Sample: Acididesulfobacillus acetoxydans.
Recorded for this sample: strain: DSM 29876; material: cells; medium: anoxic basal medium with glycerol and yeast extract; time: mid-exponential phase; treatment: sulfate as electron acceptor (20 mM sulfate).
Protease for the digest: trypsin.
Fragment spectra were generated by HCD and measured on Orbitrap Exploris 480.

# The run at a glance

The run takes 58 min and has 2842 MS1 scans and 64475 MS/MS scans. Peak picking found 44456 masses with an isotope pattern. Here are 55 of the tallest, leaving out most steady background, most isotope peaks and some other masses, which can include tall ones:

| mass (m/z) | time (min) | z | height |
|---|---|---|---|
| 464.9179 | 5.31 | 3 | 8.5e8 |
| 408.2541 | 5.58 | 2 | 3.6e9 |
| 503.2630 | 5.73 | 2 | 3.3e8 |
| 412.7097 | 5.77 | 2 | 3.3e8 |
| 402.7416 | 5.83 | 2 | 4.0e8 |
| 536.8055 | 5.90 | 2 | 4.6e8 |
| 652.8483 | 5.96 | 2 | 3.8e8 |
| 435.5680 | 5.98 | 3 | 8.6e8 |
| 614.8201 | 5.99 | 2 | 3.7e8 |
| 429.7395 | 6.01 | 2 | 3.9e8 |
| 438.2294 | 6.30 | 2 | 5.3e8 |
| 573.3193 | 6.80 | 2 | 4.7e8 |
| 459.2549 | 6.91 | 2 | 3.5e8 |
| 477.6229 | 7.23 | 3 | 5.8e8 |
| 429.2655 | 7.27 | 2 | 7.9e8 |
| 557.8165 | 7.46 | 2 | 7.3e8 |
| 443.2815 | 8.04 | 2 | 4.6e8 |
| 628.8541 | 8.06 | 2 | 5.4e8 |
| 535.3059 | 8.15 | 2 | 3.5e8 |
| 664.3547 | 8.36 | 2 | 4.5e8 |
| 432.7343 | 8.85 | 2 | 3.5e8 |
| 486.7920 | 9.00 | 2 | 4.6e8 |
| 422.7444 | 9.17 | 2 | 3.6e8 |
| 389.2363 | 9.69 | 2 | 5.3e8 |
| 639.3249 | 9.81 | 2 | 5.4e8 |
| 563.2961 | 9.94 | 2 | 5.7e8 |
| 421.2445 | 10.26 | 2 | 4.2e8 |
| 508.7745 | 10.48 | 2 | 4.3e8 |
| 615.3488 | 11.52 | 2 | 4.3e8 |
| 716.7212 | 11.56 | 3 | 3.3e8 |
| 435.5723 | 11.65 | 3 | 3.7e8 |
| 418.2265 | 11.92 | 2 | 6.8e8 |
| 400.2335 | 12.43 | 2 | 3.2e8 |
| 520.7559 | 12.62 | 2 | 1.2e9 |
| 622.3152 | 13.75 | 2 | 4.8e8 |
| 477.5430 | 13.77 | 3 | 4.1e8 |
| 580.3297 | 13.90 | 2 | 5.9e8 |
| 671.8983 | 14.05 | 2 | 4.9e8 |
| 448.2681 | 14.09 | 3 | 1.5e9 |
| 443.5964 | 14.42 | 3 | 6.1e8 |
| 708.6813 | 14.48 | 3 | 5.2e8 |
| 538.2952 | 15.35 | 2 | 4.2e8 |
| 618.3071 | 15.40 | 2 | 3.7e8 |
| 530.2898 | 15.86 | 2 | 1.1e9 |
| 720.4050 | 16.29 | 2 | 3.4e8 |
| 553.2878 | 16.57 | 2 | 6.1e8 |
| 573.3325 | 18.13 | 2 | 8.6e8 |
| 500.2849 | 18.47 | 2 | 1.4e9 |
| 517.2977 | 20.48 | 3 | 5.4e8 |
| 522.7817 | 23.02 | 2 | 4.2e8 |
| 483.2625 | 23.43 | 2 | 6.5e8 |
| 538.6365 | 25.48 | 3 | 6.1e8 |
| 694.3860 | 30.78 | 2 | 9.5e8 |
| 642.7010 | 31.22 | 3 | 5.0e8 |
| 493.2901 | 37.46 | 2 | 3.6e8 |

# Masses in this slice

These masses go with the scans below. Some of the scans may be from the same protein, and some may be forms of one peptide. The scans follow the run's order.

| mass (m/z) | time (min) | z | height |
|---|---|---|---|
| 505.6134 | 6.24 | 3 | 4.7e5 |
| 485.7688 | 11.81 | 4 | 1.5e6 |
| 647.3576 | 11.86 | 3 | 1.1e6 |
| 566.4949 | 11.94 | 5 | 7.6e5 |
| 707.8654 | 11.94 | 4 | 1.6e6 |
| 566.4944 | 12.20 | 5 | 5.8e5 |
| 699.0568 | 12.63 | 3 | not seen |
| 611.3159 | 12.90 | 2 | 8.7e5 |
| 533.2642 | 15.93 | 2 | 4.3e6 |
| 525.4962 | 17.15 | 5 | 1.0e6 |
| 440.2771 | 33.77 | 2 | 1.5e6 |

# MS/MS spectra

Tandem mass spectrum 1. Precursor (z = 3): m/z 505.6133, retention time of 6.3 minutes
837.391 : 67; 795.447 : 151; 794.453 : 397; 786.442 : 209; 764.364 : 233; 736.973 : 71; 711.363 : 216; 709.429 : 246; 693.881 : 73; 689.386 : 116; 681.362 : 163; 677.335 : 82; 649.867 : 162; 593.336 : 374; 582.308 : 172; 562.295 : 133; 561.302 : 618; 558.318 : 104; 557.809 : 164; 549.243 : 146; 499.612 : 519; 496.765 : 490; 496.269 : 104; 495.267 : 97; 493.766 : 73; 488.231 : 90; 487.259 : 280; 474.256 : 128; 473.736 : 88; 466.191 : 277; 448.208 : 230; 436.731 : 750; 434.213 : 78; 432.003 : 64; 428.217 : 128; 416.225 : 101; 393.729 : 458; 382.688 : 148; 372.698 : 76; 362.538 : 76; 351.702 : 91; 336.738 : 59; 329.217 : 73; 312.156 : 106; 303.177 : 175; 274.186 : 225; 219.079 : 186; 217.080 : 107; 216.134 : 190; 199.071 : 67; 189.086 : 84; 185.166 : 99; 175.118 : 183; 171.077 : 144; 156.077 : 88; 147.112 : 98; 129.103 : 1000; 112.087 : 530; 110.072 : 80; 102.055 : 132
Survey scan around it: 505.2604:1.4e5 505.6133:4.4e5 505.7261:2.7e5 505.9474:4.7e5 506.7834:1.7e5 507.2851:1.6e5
Annotation:
ion	m/z
y5	561.302
immonium R-NH3	112.087
p-H2O+++	499.612
y7++	393.729
y11++	593.336
y2	274.186
b7-H2O	711.363
y7	786.442
y1	175.118
y10++	557.809
y12++	649.867
a1	102.055
y6	689.386
b2	217.080
b3-H2O	312.156
a2	189.086
y9++	493.766
b2-H2O	199.071
First choice: ESIAKAEPKSAEVR (confidence 99%)
Source protein: Beta-defensin antibiotic antimicrobial defensin beta signal defensin bd-32 defb-32 (DEACI_2519, A0A8S0W8J0)
Probable co-eluting peptide: DMSKDMQR, 2+, precursor 505.73. Ions: y2 303.177, y3 434.213, y4 549.243, y5 677.335, y6 764.364

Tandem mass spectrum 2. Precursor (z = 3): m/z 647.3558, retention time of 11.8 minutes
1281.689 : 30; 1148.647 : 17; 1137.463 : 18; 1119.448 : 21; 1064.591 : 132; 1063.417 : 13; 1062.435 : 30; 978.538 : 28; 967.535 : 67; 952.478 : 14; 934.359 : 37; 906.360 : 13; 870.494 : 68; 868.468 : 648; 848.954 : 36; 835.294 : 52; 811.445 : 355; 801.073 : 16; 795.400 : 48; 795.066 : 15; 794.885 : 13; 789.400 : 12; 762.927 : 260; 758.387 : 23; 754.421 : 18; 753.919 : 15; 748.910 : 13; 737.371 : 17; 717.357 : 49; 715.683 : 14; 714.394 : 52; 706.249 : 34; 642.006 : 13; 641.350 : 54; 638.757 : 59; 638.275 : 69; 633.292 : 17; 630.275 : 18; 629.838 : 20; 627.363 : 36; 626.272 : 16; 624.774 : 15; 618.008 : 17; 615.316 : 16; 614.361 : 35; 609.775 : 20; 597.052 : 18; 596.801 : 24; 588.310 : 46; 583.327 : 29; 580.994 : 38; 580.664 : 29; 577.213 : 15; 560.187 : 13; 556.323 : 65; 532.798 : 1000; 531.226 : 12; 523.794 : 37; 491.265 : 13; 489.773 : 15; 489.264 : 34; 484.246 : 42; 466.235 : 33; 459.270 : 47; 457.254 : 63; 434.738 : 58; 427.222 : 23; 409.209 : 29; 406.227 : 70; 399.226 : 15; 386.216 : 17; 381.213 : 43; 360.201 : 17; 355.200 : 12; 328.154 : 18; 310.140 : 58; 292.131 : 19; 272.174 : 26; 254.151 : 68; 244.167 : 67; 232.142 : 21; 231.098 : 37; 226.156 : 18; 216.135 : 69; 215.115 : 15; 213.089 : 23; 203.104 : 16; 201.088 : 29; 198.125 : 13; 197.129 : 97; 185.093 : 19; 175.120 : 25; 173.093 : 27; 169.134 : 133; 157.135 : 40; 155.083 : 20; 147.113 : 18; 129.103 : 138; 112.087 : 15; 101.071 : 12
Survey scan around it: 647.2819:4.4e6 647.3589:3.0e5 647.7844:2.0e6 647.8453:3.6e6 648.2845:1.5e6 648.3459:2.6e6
Annotation:
ion	m/z
y14++	762.927
y1-H2O	129.103
y16++	870.494
y2	244.167
p-H2O+++	641.350
y13++	714.394
b8-NH3	795.400
y16+++ isotope	580.994
b16++	848.954
y11++	614.361
b2	201.088
y16+++	580.664
a2	173.093
y4-NH3	427.222
y1	147.113
y2-H2O	226.156
y14-NH3++	754.421
immonium R-NH3	112.087
y14-H2O++	753.919
b14++	748.910
y3-H2O	355.200
First choice: AESKPAEVRESIAKAEPK (confidence 90%)
Source protein: Beta-defensin antibiotic antimicrobial defensin beta signal defensin bd-32 defb-32 (DEACI_2519, A0A8S0W8J0)
Probable co-eluting peptide: ETPVGPSAVANPR, 2+, precursor 647.84. Ions: y1 175.120, b2 231.098, y2 272.174, b3 328.154, y3 386.216, y4 457.254, b5 484.246, y5 556.323, y6 627.363, y8 811.445, y9 868.468, y10 967.535, y11 1064.591

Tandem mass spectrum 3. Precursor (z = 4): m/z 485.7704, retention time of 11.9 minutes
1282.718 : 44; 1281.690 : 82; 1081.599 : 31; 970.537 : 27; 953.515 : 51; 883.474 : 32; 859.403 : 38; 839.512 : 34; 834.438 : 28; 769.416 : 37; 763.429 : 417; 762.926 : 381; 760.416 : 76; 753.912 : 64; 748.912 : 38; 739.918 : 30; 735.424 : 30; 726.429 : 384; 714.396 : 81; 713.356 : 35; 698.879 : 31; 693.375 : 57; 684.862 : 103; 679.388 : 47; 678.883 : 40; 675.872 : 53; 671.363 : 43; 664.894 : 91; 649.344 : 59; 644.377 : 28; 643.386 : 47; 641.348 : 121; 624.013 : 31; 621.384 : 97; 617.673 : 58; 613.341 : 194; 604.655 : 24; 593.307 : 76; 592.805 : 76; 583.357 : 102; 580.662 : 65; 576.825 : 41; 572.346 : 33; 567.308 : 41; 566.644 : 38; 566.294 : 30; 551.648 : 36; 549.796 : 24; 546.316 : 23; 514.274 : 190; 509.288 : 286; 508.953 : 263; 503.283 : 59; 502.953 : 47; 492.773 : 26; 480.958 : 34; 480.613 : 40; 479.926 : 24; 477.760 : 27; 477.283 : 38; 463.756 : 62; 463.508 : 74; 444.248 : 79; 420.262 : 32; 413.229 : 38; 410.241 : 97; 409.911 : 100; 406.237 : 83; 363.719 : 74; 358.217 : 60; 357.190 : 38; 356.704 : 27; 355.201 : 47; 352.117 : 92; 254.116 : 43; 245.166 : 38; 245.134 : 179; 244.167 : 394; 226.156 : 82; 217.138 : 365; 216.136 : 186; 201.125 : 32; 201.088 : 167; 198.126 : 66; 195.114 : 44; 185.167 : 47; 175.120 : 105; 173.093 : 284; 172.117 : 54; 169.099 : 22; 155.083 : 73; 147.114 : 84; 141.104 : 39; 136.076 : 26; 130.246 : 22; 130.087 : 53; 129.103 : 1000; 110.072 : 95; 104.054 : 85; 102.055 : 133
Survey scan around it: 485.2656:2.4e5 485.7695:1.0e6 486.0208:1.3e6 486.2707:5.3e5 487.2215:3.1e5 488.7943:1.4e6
The same neutral mass as scan 2, in a different charge state and at about the same time. The peaks in common include that scan's b2, b14++, y1, y2, y13++, y14++ and y16+++.
Annotation:
ion	m/z
y1-H2O	129.103
y14++ isotope	763.429
y2	244.167
y14++	762.926
y14+++ isotope	509.288
a2	173.093
y14+++	508.953
b2	201.088
immonium E	102.055
b13++	684.862
y11+++	409.911
y1	147.114
y2-H2O	226.156
y13++	714.396
y4	444.248
b11++	592.805
b11++ isotope	593.307
y16+++	580.662
y14-H2O++	753.912
b12++	649.344
y1-NH3	130.087
y6	643.386
y12++ isotope	679.388
y3-H2O	355.201
y12++	678.883
b14++	748.912
y15+++	551.648
b7	713.356
y5	572.346
p++	970.537
First choice: AESKPAEVRESIAKAEPK (confidence 99%)
Source protein: Beta-defensin antibiotic antimicrobial defensin beta signal defensin bd-32 defb-32 (DEACI_2519, A0A8S0W8J0)

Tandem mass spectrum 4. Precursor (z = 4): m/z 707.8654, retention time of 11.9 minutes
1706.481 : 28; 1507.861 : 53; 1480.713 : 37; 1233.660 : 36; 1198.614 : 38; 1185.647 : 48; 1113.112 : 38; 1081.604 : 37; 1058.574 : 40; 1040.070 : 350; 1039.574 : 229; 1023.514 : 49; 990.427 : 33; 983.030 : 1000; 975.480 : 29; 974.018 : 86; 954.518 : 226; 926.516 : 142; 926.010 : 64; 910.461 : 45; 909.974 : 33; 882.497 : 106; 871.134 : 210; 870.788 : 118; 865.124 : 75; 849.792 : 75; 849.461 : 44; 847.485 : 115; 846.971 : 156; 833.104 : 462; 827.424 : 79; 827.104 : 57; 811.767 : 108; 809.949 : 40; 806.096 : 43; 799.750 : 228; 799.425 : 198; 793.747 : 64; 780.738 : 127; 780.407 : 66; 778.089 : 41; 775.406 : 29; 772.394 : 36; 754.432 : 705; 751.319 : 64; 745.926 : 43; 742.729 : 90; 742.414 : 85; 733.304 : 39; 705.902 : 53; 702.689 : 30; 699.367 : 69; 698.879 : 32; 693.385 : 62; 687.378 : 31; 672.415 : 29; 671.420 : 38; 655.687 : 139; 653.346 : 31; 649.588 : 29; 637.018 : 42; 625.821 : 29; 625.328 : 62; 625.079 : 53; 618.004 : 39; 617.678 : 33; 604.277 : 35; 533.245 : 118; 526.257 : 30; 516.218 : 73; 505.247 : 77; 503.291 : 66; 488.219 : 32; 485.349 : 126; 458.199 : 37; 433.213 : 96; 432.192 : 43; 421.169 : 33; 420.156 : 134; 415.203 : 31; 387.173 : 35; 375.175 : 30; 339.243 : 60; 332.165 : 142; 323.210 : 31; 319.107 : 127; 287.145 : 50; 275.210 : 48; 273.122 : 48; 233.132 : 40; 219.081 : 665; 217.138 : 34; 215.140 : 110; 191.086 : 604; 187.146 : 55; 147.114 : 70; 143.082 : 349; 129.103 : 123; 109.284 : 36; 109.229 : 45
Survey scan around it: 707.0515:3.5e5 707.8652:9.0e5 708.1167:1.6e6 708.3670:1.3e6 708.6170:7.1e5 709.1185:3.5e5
Annotation:
ion	m/z
y20++	983.030
y14++	754.432
b2	219.081
a2	191.086
y25+++	833.104
y21++ isotope	1040.070
internal-AA	143.082
y21++	1039.574
y19++	954.518
y24+++	799.425
y16++	846.971
b3	332.165
y20+++	655.687
internal-TGNM[Oxidation]	420.156
internal-GNM[Oxidation]	319.107
y23+++ isotope	780.738
y4	485.349
y1-H2O	129.103
y26+++	870.788
internal-IT	215.140
y17++	882.497
b4	433.213
y20-H2O++	974.018
y1	147.114
y14+++	503.291
y23+++	780.407
b7	751.319
y18++	926.010
y25++++ isotope	625.328
y21+++	693.385
internal-PLK	339.243
internal-IT-CO	187.146
y25++++	625.079
y14	1507.861
y13++	705.902
internal-TGN	273.122
y2	275.210
y11	1185.647
internal-GNM[Oxidation]I	432.192
y14-NH3++	745.926
y15-NH3++	809.949
b7-H2O	733.304
y6	671.420
y24++	1198.614
b6	604.277
y18+++	617.678
internal-PPK	323.210
y26++++	653.346
b4-H2O	415.203
internal-NM[Oxidation]I	375.175
First choice: SMITGNM[Oxidation]IGGSAGQPPKKDEAAGEPLKK (confidence 99%)
Source protein: Beta-defensin antibiotic antimicrobial defensin beta signal defensin bd-32 defb-32 (DEACI_2519, A0A8S0W8J0)

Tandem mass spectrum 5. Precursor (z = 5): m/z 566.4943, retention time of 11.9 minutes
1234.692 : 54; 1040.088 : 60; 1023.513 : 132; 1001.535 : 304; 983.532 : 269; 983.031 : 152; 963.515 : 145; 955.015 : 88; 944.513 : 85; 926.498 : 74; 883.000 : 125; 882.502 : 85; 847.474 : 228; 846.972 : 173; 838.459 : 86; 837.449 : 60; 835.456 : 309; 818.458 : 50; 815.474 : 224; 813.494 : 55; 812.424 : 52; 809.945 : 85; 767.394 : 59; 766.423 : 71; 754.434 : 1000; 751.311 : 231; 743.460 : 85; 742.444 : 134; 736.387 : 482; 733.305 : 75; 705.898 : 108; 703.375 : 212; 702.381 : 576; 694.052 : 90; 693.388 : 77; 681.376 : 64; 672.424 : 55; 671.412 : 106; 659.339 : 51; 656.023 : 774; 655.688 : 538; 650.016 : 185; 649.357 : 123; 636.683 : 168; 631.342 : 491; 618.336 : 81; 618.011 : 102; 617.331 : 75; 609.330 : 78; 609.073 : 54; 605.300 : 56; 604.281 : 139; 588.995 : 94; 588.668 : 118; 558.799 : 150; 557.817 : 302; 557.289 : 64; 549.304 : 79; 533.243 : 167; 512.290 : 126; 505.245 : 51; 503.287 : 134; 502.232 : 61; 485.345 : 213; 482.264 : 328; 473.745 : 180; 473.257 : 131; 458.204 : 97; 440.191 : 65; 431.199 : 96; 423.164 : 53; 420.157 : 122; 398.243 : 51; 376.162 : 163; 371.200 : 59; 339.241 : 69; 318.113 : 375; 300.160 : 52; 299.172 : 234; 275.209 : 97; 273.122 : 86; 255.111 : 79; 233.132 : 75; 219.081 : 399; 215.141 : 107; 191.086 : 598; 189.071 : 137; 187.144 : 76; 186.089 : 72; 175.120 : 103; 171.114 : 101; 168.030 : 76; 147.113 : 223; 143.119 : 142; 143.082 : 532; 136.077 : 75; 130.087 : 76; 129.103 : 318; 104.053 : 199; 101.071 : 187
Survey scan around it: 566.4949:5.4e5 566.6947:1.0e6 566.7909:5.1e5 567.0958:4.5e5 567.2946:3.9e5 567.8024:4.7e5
Same neutral mass as scan 4, at another charge and at about the same time. The peaks in common include scan 4's y13++, y14++, y14+++, y16++, y17++, y20++, y20+++ and y21+++.
Annotation:
ion	m/z
y14++	754.434
y20+++ isotope	656.023
a2	191.086
y20+++	655.688
b2	219.081
y1-H2O	129.103
y20++ isotope	983.532
b7	751.311
y16++ isotope	847.474
y1	147.113
y4	485.345
immonium M	104.053
immonium Q	101.071
y16++	846.972
y19+++	636.683
y20++	983.031
b6	604.281
y14+++	503.287
y7	742.444
y17++ isotope	883.000
internal-TGNM[Oxidation]	420.157
y17+++	588.668
y13++	705.898
y6	671.412
y2	275.209
y16-NH3++	838.459
internal-TGN	273.122
y17++	882.502
y15-NH3++	809.945
internal-TGN-H2O	255.111
y21+++	693.388
y1-NH3	130.087
b7-H2O	733.305
internal-PLK	339.241
y8	813.494
y8-H2O++	398.243
y15++	818.458
First choice: SMITGNM[Oxidation]IGGSAGQPPKKDEAAGEPLKK (confidence 99%)
Source protein: Beta-defensin antibiotic antimicrobial defensin beta signal defensin bd-32 defb-32 (DEACI_2519, A0A8S0W8J0)
Probable co-eluting peptide: MGELAGQEAVK, 2+, precursor 566.79. Ions: b2 189.071, b3 318.113, b4 431.199, b5 502.232, y6 631.342, y7 702.381, y9 944.513, y10 1001.535

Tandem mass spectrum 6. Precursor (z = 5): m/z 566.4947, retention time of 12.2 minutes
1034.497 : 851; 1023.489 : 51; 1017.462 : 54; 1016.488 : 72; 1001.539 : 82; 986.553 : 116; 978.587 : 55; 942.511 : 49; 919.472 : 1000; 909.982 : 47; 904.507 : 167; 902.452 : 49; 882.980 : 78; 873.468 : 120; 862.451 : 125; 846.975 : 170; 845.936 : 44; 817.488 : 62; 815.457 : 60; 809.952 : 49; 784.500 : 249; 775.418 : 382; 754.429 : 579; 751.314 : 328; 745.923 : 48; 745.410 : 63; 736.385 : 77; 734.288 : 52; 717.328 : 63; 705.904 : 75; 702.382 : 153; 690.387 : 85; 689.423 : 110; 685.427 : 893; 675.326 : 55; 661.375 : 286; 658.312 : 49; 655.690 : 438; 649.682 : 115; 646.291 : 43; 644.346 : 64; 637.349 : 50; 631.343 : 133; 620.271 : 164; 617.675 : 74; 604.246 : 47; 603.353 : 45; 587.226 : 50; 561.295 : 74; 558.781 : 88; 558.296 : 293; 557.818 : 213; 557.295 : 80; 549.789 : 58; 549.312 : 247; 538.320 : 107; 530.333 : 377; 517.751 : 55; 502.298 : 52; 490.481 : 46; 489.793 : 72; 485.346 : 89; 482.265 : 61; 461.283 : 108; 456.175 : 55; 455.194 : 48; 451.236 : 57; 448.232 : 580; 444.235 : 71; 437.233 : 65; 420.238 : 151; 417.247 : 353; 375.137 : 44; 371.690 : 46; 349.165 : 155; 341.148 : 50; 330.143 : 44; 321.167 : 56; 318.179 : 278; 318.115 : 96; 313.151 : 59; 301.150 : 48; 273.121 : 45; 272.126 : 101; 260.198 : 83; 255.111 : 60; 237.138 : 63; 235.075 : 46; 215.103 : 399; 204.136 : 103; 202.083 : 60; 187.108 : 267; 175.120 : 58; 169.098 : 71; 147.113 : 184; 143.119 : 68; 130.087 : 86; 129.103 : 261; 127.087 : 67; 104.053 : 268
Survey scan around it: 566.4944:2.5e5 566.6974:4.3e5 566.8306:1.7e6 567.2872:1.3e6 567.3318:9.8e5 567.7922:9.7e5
The same precursor as scan 5 and at about the same time. A modification may sit on another residue here, which would move the fragments between the two sites. Recurring here: scan 5's b7, y1, y4, y13++, y14++, y16++ and y20+++.
Annotation:
ion	m/z
y14++	754.429
y20+++	655.690
b7	751.314
immonium M	104.053
y1-H2O	129.103
y1	147.113
y16++	846.975
b6	620.271
y4	485.346
y1-NH3	130.087
y13++	705.904
y18+++	617.675
b7-NH3	734.288
y15-NH3++	809.952
y14-NH3++	745.923
b2	235.075
First choice: SM[Oxidation]ITGNMIGGSAGQPPKKDEAAGEPLKK (confidence 90%)
Source protein: Beta-defensin antibiotic antimicrobial defensin beta signal defensin bd-32 defb-32 (DEACI_2519, A0A8S0W8J0)
Probable co-eluting peptide: VDGSNMIVNGK, 2+, precursor 567.29. Ions: y2 204.136, b2 215.103, b3 272.126, y3 318.179, y4 417.247, y5 530.333, b6 604.246, y6 661.375, b7 717.328, y7 775.418, y8 862.451, y9 919.472, y10 1034.497

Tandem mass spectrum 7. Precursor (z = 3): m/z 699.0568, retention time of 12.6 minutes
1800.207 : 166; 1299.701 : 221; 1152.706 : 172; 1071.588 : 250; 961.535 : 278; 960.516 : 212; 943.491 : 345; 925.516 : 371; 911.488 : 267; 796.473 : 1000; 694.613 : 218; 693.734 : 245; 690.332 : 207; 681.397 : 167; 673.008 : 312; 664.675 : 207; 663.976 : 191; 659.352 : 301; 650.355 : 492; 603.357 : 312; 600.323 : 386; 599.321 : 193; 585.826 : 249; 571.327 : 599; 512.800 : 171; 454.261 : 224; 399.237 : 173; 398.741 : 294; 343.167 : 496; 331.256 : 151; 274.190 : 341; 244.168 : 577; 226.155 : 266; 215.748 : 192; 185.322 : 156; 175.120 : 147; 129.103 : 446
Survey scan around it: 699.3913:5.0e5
Annotation:
ion	m/z
y7	796.473
y5	571.327
b12++	650.355
y8	925.516
b9	943.491
y2	274.190
y11-H2O++	603.357
y7++	398.741
b17++	911.488
internal-PK	226.155
b10	1071.588
b11++	585.826
y8-H2O++	454.261
b12	1299.701
y9++	512.800
y1	175.120
First choice: SAEVRESIAKVEPKPAEVR (confidence 90%)
Source protein: Beta-defensin antibiotic antimicrobial defensin beta signal defensin bd-32 defb-32 (DEACI_2519, A0A8S0W8J0)

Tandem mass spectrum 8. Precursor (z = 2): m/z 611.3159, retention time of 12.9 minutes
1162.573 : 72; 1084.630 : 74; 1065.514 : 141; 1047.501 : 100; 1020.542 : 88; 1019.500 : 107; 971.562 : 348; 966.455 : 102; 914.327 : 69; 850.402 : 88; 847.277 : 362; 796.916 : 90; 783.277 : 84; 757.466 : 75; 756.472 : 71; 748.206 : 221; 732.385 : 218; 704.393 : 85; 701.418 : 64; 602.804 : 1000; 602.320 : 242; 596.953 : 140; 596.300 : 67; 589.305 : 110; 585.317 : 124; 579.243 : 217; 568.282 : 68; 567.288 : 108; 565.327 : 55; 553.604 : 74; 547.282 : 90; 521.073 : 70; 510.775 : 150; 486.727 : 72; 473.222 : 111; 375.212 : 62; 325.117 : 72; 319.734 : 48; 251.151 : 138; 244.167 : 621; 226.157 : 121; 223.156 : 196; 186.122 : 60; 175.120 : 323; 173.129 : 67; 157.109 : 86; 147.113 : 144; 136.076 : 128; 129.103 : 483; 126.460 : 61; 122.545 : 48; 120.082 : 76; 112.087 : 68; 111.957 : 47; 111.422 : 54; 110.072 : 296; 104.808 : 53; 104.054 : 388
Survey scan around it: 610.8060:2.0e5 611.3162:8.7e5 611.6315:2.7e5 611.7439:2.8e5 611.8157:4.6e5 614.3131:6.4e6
Annotation:
ion	m/z
p-NH3++	602.804
immonium M	104.054
y1	175.120
p-H2O++	602.320
b6	732.385
y9	1065.514
b5	585.317
y4-NH3	473.222
y8	966.455
b9	1047.501
y1-H2O	157.109
a6	704.393
immonium F	120.082
b5-NH3	568.282
immonium R-NH3	112.087
First choice: RVTNNFPSMR (confidence 99%)
Source protein: Beta-defensin antibiotic antimicrobial defensin beta signal defensin bd-32 defb-32 (DEACI_2519, A0A8S0W8J0)

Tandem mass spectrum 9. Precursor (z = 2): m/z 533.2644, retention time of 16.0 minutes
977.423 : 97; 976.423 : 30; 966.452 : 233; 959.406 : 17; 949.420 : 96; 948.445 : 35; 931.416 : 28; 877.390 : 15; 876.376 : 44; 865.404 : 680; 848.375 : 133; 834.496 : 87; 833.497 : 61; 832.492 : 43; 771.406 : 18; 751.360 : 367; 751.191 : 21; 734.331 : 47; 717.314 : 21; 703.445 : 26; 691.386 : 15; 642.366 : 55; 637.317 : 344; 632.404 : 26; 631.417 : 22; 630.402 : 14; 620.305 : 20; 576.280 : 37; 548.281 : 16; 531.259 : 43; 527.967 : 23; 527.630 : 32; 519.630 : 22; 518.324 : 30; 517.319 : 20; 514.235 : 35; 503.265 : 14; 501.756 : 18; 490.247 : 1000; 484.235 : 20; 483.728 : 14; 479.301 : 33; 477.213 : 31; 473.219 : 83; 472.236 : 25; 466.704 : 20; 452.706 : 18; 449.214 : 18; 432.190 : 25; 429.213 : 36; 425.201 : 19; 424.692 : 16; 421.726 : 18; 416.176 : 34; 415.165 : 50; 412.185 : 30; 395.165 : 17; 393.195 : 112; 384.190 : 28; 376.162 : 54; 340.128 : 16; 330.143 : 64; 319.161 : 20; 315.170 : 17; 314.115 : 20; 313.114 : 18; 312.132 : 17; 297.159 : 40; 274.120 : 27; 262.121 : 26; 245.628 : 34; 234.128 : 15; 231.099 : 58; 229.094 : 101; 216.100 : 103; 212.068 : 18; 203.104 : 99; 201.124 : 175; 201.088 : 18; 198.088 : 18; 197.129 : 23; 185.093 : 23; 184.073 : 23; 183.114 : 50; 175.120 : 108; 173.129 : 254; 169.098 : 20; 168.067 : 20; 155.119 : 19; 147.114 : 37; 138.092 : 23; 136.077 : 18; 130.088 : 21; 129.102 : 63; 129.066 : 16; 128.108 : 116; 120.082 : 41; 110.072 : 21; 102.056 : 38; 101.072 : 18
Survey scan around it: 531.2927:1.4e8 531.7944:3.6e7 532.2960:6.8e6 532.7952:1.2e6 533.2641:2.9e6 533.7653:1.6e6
Against scan 8, this peptide measures about 156.10 Da lighter. Shared peaks include scan 8's y1 and y8. Shifted by that mass: that scan's b5 to 429.213 (b4 here), b6 to 576.280 (b5 here).
Annotation:
ion	m/z
y4	490.247
y7	865.404
y6	751.360
y5	637.317
a2	173.129
y8	966.452
b2	201.124
y7-NH3	848.375
y3	393.195
y1	175.120
internal-TN	216.100
internal-NN	229.094
y8-NH3	949.420
y4-NH3	473.219
internal-TNN	330.143
y3-NH3	376.162
b2-H2O	183.114
y6-NH3	734.331
immonium F	120.082
b3-H2O	297.159
b5	576.280
b4	429.213
y8-H2O	948.445
y4++	245.628
internal-TNNF	477.213
b4-NH3	412.185
internal-NF	262.121
y4-H2O	472.236
internal-PS	185.093
y5++	319.161
internal-TN-H2O	198.088
internal-TNN-H2O	312.132
b3	315.170
y7-NH3++	424.692
y8++	483.728
First choice: VTNNFPSMR (confidence 99%)
Source protein: Beta-defensin antibiotic antimicrobial defensin beta signal defensin bd-32 defb-32 (DEACI_2519, A0A8S0W8J0)

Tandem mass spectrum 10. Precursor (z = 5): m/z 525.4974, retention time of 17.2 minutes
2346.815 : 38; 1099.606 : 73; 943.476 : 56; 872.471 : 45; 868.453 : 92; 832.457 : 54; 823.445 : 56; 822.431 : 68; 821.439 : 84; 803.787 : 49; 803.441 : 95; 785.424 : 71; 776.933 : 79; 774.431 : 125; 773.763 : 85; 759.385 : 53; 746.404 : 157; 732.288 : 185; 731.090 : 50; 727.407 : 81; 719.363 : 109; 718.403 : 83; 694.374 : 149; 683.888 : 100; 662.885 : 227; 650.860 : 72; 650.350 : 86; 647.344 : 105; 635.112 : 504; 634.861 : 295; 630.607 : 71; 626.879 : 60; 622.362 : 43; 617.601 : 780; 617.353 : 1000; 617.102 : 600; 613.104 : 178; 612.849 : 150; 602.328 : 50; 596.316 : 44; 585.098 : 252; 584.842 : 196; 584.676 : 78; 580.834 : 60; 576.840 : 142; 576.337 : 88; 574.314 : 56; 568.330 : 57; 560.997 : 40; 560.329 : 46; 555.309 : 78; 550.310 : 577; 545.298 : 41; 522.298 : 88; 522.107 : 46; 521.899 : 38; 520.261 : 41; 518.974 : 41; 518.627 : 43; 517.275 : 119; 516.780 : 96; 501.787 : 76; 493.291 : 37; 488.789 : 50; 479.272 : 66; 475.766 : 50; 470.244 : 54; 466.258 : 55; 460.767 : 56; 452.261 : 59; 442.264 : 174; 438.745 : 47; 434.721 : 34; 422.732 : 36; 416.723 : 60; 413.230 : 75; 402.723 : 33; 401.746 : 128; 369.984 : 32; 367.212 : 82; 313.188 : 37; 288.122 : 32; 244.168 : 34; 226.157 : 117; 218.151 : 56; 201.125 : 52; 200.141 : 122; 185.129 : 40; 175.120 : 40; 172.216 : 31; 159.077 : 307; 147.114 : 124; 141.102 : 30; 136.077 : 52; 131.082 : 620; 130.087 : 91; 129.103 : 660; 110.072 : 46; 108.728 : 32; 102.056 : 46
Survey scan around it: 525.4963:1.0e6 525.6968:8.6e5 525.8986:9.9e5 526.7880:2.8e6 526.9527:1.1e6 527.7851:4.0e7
Against scan 7, this peptide measures about 528.30 Da heavier. Recurring here: that scan's b9 and b12++. Shifted by that mass, divided by the ion's charge: scan 7's y5 to 1099.606 (y10 here), y7++ to 662.885 (y12++ here), y9++ to 776.933 (y14++ here).
Annotation:
ion	m/z
y1-H2O	129.103
a2	131.082
y10++	550.310
b2	159.077
y12++	662.885
y12+++	442.264
y7++	401.746
y1	147.114
y2-H2O	200.141
y1-NH3	130.087
b12++	650.350
y13-H2O++	718.403
y10+++	367.212
y13++	727.407
y14++	776.933
y16+++	584.676
y9++	501.787
y10	1099.606
y2	218.151
b9	943.476
y8++	466.258
y15-NH3++	832.457
y2-NH3	201.125
immonium E	102.056
y17+++	622.362
y15+++	560.997
p-H2O^5	521.899
b3	288.122
First choice: SAEVRESIAKVEPKPAEVRESIAK (confidence 99%)
Source protein: Beta-defensin antibiotic antimicrobial defensin beta signal defensin bd-32 defb-32 (DEACI_2519, A0A8S0W8J0)

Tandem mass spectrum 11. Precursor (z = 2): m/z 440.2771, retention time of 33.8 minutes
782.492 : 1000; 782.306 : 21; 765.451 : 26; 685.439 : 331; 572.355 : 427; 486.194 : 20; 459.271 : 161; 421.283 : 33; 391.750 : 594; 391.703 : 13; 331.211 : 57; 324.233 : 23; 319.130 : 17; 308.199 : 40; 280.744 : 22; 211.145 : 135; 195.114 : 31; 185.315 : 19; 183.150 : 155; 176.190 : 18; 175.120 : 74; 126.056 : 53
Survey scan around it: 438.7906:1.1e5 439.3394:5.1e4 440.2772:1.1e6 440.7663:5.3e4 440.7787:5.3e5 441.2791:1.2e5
Annotation:
ion	m/z
y7	782.492
y7++	391.750
y5	572.355
y6	685.439
y4	459.271
internal-PL-CO	183.150
internal-PL	211.145
y1	175.120
y3	331.211
b3	308.199
b4	421.283
b2	195.114
First choice: PPLLQGVR (confidence 99%)
Source protein: Beta-defensin antibiotic antimicrobial defensin beta signal defensin bd-32 defb-32 (DEACI_2519, A0A8S0W8J0)

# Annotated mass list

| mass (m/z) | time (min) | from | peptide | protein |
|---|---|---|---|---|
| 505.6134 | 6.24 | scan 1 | ESIAKAEPKSAEVR | Beta-defensin antibiotic antimicrobial defensin beta signal defensin bd-32 defb-32 (A0A8S0W8J0) |
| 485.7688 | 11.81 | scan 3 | AESKPAEVRESIAKAEPK | Beta-defensin antibiotic antimicrobial defensin beta signal defensin bd-32 defb-32 (A0A8S0W8J0) |
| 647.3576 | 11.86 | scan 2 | AESKPAEVRESIAKAEPK | Beta-defensin antibiotic antimicrobial defensin beta signal defensin bd-32 defb-32 (A0A8S0W8J0) |
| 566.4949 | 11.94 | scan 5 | SMITGNM[Oxidation]IGGSAGQPPKKDEAAGEPLKK | Beta-defensin antibiotic antimicrobial defensin beta signal defensin bd-32 defb-32 (A0A8S0W8J0) |
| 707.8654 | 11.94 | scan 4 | SMITGNM[Oxidation]IGGSAGQPPKKDEAAGEPLKK | Beta-defensin antibiotic antimicrobial defensin beta signal defensin bd-32 defb-32 (A0A8S0W8J0) |
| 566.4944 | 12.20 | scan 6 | SM[Oxidation]ITGNMIGGSAGQPPKKDEAAGEPLKK | Beta-defensin antibiotic antimicrobial defensin beta signal defensin bd-32 defb-32 (A0A8S0W8J0) |
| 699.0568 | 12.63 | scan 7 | SAEVRESIAKVEPKPAEVR | Beta-defensin antibiotic antimicrobial defensin beta signal defensin bd-32 defb-32 (A0A8S0W8J0) |
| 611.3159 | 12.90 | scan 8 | RVTNNFPSMR | Beta-defensin antibiotic antimicrobial defensin beta signal defensin bd-32 defb-32 (A0A8S0W8J0) |
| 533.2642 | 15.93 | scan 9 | VTNNFPSMR | Beta-defensin antibiotic antimicrobial defensin beta signal defensin bd-32 defb-32 (A0A8S0W8J0) |
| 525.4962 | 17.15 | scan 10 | SAEVRESIAKVEPKPAEVRESIAK | Beta-defensin antibiotic antimicrobial defensin beta signal defensin bd-32 defb-32 (A0A8S0W8J0) |
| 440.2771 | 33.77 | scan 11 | PPLLQGVR | Beta-defensin antibiotic antimicrobial defensin beta signal defensin bd-32 defb-32 (A0A8S0W8J0) |

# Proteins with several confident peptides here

- Scans 1, 2, 3, 4, 5, 6, 7, 8, 9, 10 and 11: 8 peptides of Beta-defensin antibiotic antimicrobial defensin beta signal defensin bd-32 defb-32 (DEACI_2519, A0A8S0W8J0). These scans cover residues 78-87, 172-199, 247-254 and 288-329 of its 630 residues.